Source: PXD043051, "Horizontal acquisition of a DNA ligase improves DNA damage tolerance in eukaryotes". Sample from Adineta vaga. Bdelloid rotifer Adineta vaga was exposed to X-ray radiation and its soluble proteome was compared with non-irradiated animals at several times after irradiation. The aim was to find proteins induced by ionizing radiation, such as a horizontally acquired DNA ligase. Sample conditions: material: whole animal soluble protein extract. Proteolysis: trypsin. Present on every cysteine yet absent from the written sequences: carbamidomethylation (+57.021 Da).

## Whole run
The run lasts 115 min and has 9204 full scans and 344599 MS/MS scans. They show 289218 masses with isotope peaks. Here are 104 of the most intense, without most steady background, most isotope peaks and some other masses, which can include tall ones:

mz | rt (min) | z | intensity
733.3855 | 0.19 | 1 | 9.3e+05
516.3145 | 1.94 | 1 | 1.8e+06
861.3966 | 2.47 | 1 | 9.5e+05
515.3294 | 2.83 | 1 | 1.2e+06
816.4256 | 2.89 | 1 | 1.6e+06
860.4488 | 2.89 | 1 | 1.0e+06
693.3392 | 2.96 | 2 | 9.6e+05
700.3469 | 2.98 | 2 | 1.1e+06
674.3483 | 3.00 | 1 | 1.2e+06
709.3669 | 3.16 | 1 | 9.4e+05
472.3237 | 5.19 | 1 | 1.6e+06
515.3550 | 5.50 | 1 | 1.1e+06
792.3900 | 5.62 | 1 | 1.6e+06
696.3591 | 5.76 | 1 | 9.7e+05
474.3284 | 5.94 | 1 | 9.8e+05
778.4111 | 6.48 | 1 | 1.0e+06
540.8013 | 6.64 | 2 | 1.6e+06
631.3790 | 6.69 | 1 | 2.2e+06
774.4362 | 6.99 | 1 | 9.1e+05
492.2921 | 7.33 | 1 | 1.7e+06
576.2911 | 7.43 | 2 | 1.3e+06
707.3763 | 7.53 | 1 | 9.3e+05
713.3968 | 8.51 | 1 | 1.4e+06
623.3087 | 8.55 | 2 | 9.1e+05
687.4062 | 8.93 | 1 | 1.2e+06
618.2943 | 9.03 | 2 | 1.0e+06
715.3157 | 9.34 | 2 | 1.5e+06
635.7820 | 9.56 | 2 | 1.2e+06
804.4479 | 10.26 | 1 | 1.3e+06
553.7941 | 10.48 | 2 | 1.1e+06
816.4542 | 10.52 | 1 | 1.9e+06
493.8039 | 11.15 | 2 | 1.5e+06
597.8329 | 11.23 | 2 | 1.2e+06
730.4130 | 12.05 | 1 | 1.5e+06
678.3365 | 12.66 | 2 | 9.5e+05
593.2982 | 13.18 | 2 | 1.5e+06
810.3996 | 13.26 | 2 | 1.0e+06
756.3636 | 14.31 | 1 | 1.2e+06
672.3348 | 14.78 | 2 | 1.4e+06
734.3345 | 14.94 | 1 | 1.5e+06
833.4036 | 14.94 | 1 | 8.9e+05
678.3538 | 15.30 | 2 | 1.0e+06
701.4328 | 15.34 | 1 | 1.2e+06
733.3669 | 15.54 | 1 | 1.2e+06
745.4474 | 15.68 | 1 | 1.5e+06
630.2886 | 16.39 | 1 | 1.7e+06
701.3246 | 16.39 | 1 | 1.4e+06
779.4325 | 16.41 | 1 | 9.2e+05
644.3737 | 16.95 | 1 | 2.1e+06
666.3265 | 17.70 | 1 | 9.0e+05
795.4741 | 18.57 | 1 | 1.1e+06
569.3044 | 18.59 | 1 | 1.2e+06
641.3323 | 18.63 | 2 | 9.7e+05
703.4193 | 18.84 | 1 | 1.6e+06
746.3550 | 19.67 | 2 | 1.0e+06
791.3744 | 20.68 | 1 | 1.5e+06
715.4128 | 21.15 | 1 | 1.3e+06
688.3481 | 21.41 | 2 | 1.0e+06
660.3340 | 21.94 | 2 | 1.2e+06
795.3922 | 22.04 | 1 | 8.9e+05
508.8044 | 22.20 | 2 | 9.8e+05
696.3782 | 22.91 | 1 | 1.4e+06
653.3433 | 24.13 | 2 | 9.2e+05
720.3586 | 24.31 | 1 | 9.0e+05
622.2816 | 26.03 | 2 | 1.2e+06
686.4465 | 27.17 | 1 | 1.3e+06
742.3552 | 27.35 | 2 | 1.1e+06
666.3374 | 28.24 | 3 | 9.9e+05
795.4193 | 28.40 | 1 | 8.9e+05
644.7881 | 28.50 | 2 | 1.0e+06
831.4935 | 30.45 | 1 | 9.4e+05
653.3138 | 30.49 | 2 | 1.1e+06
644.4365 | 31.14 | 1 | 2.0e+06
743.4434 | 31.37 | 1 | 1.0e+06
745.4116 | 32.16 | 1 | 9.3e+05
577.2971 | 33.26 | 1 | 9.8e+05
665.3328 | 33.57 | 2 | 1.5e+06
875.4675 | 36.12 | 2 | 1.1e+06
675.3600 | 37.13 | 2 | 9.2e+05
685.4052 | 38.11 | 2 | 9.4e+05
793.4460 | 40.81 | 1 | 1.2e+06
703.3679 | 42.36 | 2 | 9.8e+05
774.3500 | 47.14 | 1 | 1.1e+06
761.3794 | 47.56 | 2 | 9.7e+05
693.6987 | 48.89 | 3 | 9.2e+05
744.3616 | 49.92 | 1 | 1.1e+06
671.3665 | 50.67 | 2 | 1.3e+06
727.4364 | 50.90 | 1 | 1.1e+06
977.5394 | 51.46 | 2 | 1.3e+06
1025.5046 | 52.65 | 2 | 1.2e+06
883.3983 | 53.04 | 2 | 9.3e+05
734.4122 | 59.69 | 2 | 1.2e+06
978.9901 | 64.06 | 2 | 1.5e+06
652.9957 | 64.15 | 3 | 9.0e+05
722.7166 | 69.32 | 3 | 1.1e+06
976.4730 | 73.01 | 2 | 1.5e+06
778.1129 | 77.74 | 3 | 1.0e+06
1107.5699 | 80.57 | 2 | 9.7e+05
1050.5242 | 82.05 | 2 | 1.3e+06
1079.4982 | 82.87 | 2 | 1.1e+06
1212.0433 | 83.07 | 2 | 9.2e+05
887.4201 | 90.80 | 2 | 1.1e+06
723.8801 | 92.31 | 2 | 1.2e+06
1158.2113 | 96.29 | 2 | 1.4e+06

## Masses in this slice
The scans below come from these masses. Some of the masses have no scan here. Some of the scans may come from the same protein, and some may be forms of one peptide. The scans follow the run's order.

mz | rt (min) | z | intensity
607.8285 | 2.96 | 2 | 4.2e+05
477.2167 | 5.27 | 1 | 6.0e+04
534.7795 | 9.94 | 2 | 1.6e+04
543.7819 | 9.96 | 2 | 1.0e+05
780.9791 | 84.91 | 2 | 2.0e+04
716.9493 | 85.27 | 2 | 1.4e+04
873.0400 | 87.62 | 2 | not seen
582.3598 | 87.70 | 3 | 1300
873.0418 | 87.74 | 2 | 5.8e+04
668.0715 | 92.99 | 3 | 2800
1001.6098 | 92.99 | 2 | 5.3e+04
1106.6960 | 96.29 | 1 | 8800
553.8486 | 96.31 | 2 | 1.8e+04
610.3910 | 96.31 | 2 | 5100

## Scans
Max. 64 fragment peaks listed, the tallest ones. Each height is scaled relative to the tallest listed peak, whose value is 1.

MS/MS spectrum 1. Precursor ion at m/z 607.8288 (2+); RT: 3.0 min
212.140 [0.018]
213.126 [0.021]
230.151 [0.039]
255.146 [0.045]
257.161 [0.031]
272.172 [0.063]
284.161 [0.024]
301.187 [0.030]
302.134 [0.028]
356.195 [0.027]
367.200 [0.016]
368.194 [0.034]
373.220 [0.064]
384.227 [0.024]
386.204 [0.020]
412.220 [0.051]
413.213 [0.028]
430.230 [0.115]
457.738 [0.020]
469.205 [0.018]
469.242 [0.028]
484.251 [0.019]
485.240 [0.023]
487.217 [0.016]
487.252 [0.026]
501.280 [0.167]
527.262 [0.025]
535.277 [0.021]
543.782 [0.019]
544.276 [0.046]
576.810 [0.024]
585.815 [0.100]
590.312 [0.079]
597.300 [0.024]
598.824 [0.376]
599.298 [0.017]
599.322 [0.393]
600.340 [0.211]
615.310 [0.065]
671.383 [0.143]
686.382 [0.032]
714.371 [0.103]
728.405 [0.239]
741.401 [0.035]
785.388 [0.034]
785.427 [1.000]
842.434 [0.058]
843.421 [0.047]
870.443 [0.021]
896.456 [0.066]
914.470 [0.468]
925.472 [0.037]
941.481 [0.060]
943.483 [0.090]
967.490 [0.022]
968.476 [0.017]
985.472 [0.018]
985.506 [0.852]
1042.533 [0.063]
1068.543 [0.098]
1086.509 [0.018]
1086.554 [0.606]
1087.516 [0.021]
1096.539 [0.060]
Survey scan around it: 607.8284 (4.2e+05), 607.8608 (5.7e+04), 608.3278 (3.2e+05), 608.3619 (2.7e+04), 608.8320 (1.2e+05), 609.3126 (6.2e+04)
Fragment assignments:
y2 272.172
y3 373.220
y4 501.280
y6 671.383
y7 728.405
y8 785.427
y9 914.470
y9^2 457.738
y10 985.506
y11 1086.554
y11^2 543.782
b2 230.151
b3 301.187
b4 430.230
b5 487.252
b6 544.276
b7 615.310
b9 842.434
b10 943.483
y2-17 255.146
y3-17 356.195
y4-17 484.251
y9-18 896.456
y10-18 967.490
y10-17 968.476
y11-18 1068.543
b2-18 212.140
b2-17 213.126
b3-17 284.161
b4-18 412.220
b5-18 469.242
b7-18 597.300
b9-17^2 413.213
b10-18 925.472
prec-18^2 598.824
int. TAE 302.134
prec-18^2 13C 599.322
Peptide call: KTAEGGAVQTPR
Match probability: 99%
Protein: Histone H2A (H2Abd1, B5LNF8, Adineta vaga)

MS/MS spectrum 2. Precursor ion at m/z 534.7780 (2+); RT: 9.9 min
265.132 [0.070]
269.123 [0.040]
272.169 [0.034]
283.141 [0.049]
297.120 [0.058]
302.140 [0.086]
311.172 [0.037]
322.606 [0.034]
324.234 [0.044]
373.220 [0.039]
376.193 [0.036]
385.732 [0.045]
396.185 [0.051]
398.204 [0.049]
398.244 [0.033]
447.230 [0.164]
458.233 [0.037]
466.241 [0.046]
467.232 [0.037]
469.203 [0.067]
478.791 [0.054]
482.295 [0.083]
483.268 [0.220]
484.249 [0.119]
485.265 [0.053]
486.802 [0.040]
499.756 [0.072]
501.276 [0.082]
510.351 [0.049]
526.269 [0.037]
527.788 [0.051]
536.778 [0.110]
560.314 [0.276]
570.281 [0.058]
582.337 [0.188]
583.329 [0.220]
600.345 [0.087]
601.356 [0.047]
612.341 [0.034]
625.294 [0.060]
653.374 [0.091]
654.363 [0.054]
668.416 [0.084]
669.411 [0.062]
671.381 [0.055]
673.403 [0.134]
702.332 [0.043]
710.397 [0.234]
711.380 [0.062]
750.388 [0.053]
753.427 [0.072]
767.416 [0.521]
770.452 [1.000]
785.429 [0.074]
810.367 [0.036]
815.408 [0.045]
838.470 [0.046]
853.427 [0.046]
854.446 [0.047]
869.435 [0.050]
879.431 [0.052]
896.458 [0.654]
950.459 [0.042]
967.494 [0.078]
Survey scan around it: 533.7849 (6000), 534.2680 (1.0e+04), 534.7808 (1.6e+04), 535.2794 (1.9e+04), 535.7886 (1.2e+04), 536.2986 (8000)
Fragment assignments:
y2 272.169
y4 483.268
y5 582.337
y6 653.374
y7 710.397
y8 767.416
y9 896.458
y10 967.494
y10^2 484.249
b3 302.140
y4-17 466.241
y8-17 750.388
y9-17 879.431
y10-17 950.459
b6-18 469.203
prec-17^2 526.269
int. VQT[-18.0106] 311.172
Peptide call: TAEGGAVQT[-18.0106]PR
Match probability: 80%
Protein: Histone H2A (H2Abd1, B5LNF8, Adineta vaga), if the peptide is right

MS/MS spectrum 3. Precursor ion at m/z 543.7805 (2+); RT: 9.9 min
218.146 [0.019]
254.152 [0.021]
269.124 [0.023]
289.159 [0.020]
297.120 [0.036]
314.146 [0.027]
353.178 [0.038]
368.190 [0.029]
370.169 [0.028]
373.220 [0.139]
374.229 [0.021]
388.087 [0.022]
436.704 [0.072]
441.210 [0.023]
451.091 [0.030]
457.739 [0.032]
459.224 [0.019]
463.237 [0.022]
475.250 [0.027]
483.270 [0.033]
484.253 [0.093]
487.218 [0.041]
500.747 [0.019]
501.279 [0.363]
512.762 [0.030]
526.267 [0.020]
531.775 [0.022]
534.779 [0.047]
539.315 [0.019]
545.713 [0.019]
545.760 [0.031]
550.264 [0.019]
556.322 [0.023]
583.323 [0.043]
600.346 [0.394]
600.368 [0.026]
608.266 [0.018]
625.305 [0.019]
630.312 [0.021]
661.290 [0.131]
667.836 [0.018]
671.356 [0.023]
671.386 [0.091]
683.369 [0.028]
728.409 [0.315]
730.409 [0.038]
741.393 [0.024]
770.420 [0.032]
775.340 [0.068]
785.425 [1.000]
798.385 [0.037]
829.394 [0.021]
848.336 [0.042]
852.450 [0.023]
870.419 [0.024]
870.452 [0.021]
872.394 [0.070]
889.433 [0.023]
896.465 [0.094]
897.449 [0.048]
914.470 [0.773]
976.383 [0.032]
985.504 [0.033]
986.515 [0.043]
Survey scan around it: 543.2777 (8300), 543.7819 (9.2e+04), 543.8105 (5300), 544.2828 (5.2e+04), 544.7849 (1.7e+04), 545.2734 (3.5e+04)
Against scan 1, the neutral mass is about 128.10 Da lighter. Recurring here: scan 1's y3, y4, y6, y7, y8, y9, y9^2 and y10. Shifted by that mass: that scan's b7 to 487.218 (b6 here).
Fragment assignments:
y3 373.220
y4 501.279
y5 600.346
y6 671.386
y7 728.409
y8 785.425
y9 914.470
y9^2 457.739
y10 985.504
b6 487.218
y4-18 483.270
y4-17 484.253
y5-17 583.323
y9-18 896.465
y9-17 897.449
a6 459.224
prec-18^2 534.779
Peptide call: TAEGGAVQTPR
Match probability: 99%
Protein: Histone H2A (H2Abd1, B5LNF8, Adineta vaga)

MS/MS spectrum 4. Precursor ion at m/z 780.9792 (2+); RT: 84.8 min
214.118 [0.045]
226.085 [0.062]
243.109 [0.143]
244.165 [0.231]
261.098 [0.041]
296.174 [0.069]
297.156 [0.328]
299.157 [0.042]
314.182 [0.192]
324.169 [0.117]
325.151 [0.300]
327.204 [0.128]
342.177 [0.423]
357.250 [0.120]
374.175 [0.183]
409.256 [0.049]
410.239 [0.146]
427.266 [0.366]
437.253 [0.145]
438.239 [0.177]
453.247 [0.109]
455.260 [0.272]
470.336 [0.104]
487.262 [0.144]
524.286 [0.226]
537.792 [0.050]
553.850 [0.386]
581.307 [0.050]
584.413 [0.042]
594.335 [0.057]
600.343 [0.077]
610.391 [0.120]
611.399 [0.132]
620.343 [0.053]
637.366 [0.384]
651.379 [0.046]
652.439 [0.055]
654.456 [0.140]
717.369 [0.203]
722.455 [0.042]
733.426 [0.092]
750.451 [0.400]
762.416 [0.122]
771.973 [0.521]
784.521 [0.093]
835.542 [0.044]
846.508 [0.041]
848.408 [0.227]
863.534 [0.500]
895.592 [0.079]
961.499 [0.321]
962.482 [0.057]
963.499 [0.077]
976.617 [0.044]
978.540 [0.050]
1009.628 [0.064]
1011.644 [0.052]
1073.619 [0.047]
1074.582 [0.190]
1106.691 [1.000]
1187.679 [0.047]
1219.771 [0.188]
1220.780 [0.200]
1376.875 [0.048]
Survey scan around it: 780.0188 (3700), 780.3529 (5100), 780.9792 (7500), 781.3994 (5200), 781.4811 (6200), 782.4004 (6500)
Fragment assignments:
y2 244.165
y3 357.250
y4 470.336
y6 654.456
y8 895.592
y9 1009.628
y10 1106.691
y10^2 553.850
y11 1219.771
y11^2 610.391
b3 243.109
b4 342.177
b5 455.260
b10 978.540
b3-17 226.085
b4-18 324.169
b4-17 325.151
b5-18 437.253
b5-17 438.239
b8-17 762.416
b10-17 961.499
b11-18 1073.619
b11-17 1074.582
b12-17 1187.679
a4 314.182
a5 427.266
prec-18^2 771.973
int. GGV 214.118
int. GGVL 327.204
int. PNIQ 453.247
int. PNIQA 524.286
int. PNIQAI 637.366
y11 13C 1220.780
Peptide call: QGGVLPNIQAILLPK
Match probability: 99%
Protein: Histone H2A (H2Abd1, B5LNF8, Adineta vaga)

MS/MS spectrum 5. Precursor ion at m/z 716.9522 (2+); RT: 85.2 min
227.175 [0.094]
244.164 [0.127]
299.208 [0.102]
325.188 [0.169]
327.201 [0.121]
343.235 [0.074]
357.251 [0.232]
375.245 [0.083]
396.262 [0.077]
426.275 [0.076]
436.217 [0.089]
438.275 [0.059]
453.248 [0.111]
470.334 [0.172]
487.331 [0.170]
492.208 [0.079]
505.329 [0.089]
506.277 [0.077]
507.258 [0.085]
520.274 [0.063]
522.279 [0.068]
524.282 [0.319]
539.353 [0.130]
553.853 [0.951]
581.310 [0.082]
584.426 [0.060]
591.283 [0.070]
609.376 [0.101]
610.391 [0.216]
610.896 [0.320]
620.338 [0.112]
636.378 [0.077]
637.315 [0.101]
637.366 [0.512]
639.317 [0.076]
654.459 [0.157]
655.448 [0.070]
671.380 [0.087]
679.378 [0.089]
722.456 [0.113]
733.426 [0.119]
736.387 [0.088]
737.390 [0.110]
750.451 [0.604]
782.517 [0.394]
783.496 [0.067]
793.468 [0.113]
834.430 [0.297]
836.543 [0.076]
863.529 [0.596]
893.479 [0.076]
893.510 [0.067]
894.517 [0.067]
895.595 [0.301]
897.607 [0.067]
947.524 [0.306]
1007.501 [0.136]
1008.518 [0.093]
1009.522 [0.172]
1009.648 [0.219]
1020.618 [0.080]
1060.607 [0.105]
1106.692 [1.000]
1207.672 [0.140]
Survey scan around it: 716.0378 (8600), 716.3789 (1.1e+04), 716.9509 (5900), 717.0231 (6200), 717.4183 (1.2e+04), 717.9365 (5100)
Against scan 4, this peptide measures about 128.05 Da lighter. Shared peaks include that scan's y3, y4, y6, y8, y9, y10, y10^2 and y11^2. Moved by the same mass: scan 4's b5 to 327.201 (b4 here).
Fragment assignments:
y2 244.164
y3 357.251
y4 470.334
y6 654.459
y7 782.517
y8 895.595
y9 1009.648
y9^2 505.329
y10 1106.692
y10^2 553.853
y11^2 610.391
b4 327.201
a4 299.208
int. LPN 325.188
int. IQAI 426.275
int. LPNI 438.275
int. PNIQ 453.248
int. PNIQA 524.282
int. PNIQAI 637.366
y11^2 13C 610.896
Peptide call: GGVLPNIQAILLPK
Match probability: 99%
Protein: Histone H2A (H2Abd1, B5LNF8, Adineta vaga)

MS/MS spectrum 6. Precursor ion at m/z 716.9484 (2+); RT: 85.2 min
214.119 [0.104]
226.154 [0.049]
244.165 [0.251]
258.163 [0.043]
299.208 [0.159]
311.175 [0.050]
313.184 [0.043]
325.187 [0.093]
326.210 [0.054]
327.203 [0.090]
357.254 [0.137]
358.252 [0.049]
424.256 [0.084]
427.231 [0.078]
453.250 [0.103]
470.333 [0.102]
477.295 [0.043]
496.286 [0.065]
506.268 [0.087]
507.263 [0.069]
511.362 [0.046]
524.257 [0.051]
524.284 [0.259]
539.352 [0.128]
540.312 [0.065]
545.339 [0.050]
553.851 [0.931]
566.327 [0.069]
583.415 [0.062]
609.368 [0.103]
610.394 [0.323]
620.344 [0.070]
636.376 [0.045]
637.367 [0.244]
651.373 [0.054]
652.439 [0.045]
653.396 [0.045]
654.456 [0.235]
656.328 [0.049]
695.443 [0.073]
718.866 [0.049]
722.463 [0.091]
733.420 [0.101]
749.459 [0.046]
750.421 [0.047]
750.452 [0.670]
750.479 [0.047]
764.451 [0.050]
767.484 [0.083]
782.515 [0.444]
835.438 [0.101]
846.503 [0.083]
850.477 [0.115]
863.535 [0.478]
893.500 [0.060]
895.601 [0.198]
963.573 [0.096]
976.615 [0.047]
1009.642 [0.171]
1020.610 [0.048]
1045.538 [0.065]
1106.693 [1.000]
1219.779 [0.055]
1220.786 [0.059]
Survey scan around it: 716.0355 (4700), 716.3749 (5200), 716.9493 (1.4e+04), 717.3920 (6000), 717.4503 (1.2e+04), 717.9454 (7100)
The same precursor as scan 5 and at about the same time. The peaks in common include that scan's y4, y6, y7, y8, y9, y10, y10^2 and y11^2.
Fragment assignments:
y2 244.165
y3 357.254
y4 470.333
y5 583.415
y6 654.456
y7 782.515
y8 895.601
y9 1009.642
y10 1106.693
y10^2 553.851
y11 1219.779
y11^2 610.394
b3 214.119
b4 327.203
b5 424.256
b9 850.477
y2-18 226.154
y10-17^2 545.339
a4 299.208
int. LPN 325.187
int. NIQA 427.231
int. PNIQA 524.284
int. PNIQAI 637.367
y11 13C 1220.786
Peptide call: GGVLPNIQAILLPK
Match probability: 99%
Protein: Histone H2A (H2Abd1, B5LNF8, Adineta vaga)

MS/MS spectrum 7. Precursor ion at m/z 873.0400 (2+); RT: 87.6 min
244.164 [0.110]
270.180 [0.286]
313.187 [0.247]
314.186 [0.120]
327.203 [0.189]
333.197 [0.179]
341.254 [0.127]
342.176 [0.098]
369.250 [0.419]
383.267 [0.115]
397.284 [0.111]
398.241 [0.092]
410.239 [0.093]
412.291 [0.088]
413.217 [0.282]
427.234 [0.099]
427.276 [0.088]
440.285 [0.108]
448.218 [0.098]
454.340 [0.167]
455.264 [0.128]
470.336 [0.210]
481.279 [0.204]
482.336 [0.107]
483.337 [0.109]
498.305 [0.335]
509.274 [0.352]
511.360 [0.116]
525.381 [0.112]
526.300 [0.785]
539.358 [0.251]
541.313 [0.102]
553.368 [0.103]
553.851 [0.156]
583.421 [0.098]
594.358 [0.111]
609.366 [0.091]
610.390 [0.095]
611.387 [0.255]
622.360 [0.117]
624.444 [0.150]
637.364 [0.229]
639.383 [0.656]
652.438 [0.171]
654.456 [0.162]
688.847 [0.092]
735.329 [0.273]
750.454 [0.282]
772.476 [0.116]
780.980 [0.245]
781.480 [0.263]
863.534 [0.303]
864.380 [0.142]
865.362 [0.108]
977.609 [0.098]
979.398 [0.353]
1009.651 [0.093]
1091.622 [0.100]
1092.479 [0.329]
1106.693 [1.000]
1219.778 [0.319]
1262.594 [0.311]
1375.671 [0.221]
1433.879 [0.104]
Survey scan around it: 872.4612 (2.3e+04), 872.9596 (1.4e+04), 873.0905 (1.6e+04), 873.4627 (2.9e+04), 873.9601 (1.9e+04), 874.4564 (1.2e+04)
Relative to scan 4, the neutral mass is about 184.12 Da heavier. Recurring here: that scan's y2, y4, y6, y10, y10^2, y11 and y11^2. Shifted by that mass: that scan's b3 to 427.234 (b5 here), b4 to 526.300 (b6 here), b5 to 639.383 (b7 here).
Fragment assignments:
y2 244.164
y4 470.336
y5 583.421
y6 654.456
y9 1009.651
y10 1106.693
y10^2 553.851
y11 1219.778
y11^2 610.390
y15^2 780.980
b3 313.187
b5 427.234
b6 526.300
b7 639.383
b11 1091.622
b6-17 509.274
b7-17 622.360
a6 498.305
a7 611.387
int. GVL 270.180
int. GGVL 327.203
int. QGGV 342.176
int. PNIQAI 637.364
y15^2 13C 781.480
Peptide call: IAQGGVLPNIQAILLPK
Match probability: 99%
Protein: Histone H2A (H2Abd1, B5LNF8, Adineta vaga)

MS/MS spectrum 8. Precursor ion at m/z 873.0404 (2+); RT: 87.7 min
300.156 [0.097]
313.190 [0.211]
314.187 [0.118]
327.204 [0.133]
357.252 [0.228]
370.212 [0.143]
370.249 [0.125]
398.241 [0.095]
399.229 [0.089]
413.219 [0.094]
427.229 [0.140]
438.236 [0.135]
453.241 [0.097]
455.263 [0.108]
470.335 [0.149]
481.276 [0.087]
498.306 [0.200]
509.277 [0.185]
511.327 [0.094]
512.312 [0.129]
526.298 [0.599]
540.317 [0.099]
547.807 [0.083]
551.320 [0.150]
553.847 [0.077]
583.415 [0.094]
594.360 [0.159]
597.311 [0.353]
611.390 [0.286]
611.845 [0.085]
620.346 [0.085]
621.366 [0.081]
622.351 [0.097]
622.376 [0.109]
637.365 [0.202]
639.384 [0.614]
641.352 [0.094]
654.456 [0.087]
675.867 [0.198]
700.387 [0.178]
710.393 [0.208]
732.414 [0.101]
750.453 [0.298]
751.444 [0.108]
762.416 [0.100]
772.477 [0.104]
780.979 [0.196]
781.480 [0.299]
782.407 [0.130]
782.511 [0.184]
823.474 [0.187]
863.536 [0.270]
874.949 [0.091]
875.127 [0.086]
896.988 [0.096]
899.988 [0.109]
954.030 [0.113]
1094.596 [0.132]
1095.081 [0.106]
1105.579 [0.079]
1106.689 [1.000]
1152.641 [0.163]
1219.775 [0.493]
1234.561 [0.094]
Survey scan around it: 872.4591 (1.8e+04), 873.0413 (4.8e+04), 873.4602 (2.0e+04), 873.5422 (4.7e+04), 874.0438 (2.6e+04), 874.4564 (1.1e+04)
The same precursor as scan 7 and at about the same time. The peaks in common include scan 7's b7, y4, y5, y6, y10, y10^2, y11 and y15^2.
Fragment assignments:
y3 357.252
y4 470.335
y5 583.415
y6 654.456
y7 782.511
y10 1106.689
y10^2 553.847
y11 1219.775
y15^2 780.979
b3 313.190
b4 370.212
b5 427.229
b6 526.298
b7 639.384
y15-17^2 772.477
b6-17 509.277
b7-18 621.366
b7-17 622.351
a6 498.306
a7 611.390
int. GGVL 327.204
int. PNIQAI 637.365
y15^2 13C 781.480
Peptide call: IAQGGVLPNIQAILLPK
Match probability: 99%
Protein: Histone H2A (H2Abd1, B5LNF8, Adineta vaga)

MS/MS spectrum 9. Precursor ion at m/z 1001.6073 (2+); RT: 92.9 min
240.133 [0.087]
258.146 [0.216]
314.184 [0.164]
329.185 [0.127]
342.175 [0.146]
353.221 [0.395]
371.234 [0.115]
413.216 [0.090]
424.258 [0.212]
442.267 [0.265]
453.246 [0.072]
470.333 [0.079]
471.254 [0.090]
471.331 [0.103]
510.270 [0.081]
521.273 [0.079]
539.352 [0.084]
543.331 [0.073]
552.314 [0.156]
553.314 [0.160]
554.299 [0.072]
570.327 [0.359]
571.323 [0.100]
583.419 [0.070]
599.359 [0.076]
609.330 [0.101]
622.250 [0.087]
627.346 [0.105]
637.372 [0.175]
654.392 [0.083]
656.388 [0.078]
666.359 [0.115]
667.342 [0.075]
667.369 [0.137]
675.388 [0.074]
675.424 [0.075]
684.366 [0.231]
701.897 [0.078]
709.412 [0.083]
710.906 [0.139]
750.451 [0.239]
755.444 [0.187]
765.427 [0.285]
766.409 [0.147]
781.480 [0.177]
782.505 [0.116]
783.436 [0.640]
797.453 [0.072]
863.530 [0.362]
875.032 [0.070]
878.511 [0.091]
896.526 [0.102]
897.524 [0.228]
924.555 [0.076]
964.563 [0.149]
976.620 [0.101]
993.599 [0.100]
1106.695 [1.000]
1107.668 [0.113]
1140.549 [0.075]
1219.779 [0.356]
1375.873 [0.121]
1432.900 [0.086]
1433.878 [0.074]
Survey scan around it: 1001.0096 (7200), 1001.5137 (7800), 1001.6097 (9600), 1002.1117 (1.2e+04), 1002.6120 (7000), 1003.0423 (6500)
Compared with scan 8, this peptide measures about 257.13 Da heavier. Shared peaks include that scan's y4, y5, y7, y10 and y11. Moved by the same mass: scan 8's b3 to 570.327 (b6 here), b4 to 627.346 (b7 here), b5 to 684.366 (b8 here), b6 to 783.436 (b9 here), b7 to 896.526 (b10 here).
Fragment assignments:
y4 470.333
y5 583.419
y7 782.505
y10 1106.695
y11 1219.779
y13 1375.873
y14 1432.900
b3 258.146
b4 371.234
b5 442.267
b6 570.327
b7 627.346
b8 684.366
b9 783.436
b10 896.526
b3-18 240.133
b4-18 353.221
b5-18 424.258
b6-18 552.314
b7-18 609.330
b8-18 666.359
b8-17 667.342
b9-18 765.427
b9-17 766.409
b10-18 878.511
a9 755.444
int. QGGV 342.175
int. PNIQ 453.246
int. PNIQAI 637.372
Peptide call: GVTIAQGGVLPNIQAILLPK
Match probability: 99%
Protein: Histone H2A (H2Abd1, B5LNF8, Adineta vaga)

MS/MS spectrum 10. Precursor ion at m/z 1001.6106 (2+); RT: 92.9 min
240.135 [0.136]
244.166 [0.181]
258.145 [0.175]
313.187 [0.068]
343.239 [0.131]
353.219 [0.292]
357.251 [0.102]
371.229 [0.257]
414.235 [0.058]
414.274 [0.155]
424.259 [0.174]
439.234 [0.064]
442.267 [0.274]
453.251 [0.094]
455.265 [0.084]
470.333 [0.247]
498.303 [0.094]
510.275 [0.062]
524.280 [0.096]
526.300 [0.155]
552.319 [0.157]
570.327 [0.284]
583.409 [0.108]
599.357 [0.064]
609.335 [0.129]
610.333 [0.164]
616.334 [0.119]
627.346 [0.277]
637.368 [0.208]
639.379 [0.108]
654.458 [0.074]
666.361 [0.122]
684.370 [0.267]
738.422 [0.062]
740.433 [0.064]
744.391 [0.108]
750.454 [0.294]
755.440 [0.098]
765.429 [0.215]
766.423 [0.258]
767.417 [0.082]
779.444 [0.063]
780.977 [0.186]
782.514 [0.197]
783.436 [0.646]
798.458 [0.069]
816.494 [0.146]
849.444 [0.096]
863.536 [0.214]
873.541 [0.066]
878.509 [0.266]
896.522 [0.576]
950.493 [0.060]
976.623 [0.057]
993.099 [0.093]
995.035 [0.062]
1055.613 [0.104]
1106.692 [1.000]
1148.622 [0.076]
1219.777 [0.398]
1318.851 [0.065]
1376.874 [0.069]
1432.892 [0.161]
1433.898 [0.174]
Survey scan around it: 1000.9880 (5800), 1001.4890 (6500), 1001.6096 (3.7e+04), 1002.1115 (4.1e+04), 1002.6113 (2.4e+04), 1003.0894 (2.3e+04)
Same precursor as scan 9 and at about the same time. The peaks in common include that scan's b8, b9, b10, y4, y7, y10, y11 and y14.
Fragment assignments:
y2 244.166
y3 357.251
y4 470.333
y6 654.458
y7 782.514
y10 1106.692
y11 1219.777
y12 1318.851
y14 1432.892
y15^2 780.977
y16^2 816.494
b3 258.145
b4 371.229
b5 442.267
b6 570.327
b7 627.346
b8 684.370
b9 783.436
b10 896.522
b3-18 240.135
b4-18 353.219
b5-18 424.259
b6-18 552.319
b7-18 609.335
b8-18 666.361
b9-18 765.429
b10-18 878.509
a5 414.274
a9 755.440
prec-17^2 993.099
int. IAQ 313.187
int. TIAQ 414.235
int. PNIQA 524.280
int. PNIQAI 637.368
y14 13C 1433.898
Peptide call: GVTIAQGGVLPNIQAILLPK
Match probability: 99%
Protein: Histone H2A (H2Abd1, B5LNF8, Adineta vaga)

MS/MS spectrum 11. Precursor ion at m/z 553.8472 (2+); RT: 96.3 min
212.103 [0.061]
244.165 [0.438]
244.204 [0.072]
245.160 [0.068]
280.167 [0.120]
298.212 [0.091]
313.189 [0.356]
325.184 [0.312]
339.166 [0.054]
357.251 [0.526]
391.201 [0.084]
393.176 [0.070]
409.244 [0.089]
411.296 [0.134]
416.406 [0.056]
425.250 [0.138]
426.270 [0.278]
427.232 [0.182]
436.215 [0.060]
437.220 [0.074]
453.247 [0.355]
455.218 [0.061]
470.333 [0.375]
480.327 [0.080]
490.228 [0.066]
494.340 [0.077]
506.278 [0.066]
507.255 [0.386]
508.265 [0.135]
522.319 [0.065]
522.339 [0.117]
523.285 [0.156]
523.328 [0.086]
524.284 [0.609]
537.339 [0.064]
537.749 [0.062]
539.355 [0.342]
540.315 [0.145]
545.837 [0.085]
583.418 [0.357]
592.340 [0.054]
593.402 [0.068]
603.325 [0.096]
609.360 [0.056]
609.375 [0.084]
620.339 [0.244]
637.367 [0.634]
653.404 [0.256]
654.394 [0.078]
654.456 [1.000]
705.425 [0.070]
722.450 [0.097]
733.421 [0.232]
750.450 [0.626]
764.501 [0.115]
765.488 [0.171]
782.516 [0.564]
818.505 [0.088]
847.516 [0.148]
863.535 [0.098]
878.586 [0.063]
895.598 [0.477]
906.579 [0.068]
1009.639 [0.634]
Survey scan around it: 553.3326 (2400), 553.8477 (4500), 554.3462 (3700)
Compared with scan 6, the neutral mass is about 326.20 Da lighter. The peaks in common include that scan's y2, y3, y4, y5, y6, y7, y8 and y9. Shifted by that mass: that scan's b9 to 524.284 (b5 here).
Fragment assignments:
y2 244.165
y3 357.251
y4 470.333
y5 583.418
y6 654.456
y7 782.516
y8 895.598
y9 1009.639
b2 212.103
b3 325.184
b4 453.247
b5 524.284
b6 637.367
b7 750.450
b8 863.535
y7-17 765.488
b4-17 436.215
b5-18 506.278
b5-17 507.255
b6-17 620.339
b7-17 733.421
a4 425.250
a6 609.375
int. AIL 298.212
int. IQA 313.189
int. AILL 411.296
int. IQAI 426.270
int. NIQA 427.232
Peptide call: PNIQAILLPK
Match probability: 99%
Protein: Histone H2A (H2Abd1, B5LNF8, Adineta vaga)

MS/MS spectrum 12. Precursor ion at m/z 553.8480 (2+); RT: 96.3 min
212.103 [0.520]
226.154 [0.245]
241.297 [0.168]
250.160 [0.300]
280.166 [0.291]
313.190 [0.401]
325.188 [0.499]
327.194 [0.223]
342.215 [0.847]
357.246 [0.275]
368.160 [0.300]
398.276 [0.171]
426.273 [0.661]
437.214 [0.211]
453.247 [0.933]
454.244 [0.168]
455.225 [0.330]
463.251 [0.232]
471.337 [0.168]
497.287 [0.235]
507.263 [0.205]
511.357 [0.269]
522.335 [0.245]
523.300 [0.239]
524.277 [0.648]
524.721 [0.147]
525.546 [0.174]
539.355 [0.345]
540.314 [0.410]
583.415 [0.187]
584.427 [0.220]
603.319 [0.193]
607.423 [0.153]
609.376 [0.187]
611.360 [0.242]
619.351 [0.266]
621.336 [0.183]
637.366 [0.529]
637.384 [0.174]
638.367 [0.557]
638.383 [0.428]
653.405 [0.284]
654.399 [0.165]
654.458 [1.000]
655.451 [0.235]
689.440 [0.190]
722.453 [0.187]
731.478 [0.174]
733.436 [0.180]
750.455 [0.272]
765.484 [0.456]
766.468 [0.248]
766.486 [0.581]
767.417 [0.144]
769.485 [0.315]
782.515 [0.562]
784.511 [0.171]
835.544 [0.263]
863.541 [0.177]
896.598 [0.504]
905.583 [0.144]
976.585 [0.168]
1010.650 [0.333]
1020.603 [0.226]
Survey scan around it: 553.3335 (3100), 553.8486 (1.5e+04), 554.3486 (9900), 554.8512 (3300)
Same precursor as scan 11 and at about the same time. The peaks in common include that scan's b5, b6, b7, b8, y3, y5, y6 and y7.
Fragment assignments:
y3 357.246
y5 583.415
y6 654.458
y7 782.515
b2 212.103
b3 325.188
b4 453.247
b5 524.277
b6 637.366
b7 750.455
b8 863.541
y2-18 226.154
y7-17 765.484
b5-17 507.263
b6-18 619.351
b7-17 733.436
a6 609.376
a7 722.453
a8 835.544
int. IQA 313.190
int. IQAI 426.273
Peptide call: PNIQAILLPK
Match probability: 99%
Protein: Histone H2A (H2Abd1, B5LNF8, Adineta vaga)

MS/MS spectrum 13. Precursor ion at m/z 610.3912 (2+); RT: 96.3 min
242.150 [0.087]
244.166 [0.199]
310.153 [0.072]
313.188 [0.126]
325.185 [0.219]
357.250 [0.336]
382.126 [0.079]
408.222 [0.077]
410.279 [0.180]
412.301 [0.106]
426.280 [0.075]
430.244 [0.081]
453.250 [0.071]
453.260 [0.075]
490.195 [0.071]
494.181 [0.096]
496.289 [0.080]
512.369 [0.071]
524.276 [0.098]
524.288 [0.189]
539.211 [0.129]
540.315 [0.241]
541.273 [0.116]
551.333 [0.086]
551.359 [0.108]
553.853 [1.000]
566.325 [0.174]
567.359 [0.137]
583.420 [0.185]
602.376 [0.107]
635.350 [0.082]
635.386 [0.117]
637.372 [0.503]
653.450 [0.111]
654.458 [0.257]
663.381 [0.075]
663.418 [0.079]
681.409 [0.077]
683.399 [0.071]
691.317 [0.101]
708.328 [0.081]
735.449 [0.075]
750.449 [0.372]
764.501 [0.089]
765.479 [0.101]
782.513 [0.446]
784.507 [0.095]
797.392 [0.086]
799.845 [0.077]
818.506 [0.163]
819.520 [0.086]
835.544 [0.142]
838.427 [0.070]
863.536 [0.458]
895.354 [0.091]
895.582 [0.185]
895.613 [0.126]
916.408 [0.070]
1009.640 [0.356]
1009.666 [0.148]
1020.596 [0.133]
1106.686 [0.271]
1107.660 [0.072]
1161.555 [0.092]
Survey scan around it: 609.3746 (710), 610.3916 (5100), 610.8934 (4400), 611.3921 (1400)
Compared with scan 12, this peptide measures about 113.09 Da heavier. The two peak together, so the shorter may have broken off the longer in the ion source. Recurring here: that scan's y3, y5, y6 and y7. Moved by the same mass: that scan's b2 to 325.185 (b3 here), b4 to 566.325 (b5 here), b5 to 637.372 (b6 here), b6 to 750.449 (b7 here), b7 to 863.536 (b8 here).
Fragment assignments:
y2 244.166
y3 357.250
y5 583.420
y6 654.458
y7 782.513
y8 895.613
y9 1009.640
y10 1106.686
y10^2 553.853
b3 325.185
b5 566.325
b6 637.372
b7 750.449
b8 863.536
y7-17 765.479
a8 835.544
int. IQ 242.150
int. IQA 313.188
Peptide call: LPNIQAILLPK
Match probability: 99%
Protein: Histone H2A (H2Abd1, B5LNF8, Adineta vaga)

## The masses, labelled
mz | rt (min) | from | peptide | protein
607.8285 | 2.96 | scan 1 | KTAEGGAVQTPR | H2Abd1
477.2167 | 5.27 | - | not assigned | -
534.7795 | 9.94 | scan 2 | TAEGGAVQT[-18.0106]PR (uncertain) | H2Abd1, if the peptide is right
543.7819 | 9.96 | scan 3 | TAEGGAVQTPR | H2Abd1
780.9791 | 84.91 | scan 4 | QGGVLPNIQAILLPK | H2Abd1
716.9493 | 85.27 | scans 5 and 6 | GGVLPNIQAILLPK | H2Abd1
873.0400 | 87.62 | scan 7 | IAQGGVLPNIQAILLPK | H2Abd1
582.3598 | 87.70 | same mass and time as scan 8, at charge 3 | IAQGGVLPNIQAILLPK | H2Abd1
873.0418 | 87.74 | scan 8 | IAQGGVLPNIQAILLPK | H2Abd1
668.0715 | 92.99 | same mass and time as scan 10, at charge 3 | GVTIAQGGVLPNIQAILLPK | H2Abd1
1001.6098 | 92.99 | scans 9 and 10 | GVTIAQGGVLPNIQAILLPK | H2Abd1
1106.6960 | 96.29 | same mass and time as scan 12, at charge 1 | PNIQAILLPK | H2Abd1
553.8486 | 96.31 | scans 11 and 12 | PNIQAILLPK | H2Abd1
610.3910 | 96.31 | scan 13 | LPNIQAILLPK | H2Abd1

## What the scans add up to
- Scans 1, 3, 4, 5, 6, 7, 8, 9, 10, 11, 12 and 13: 8 peptides of Histone H2A (H2Abd1, B5LNF8, Adineta vaga). These scans cover residues 102-133 of its 159 residues. Scan 2 may belong here too.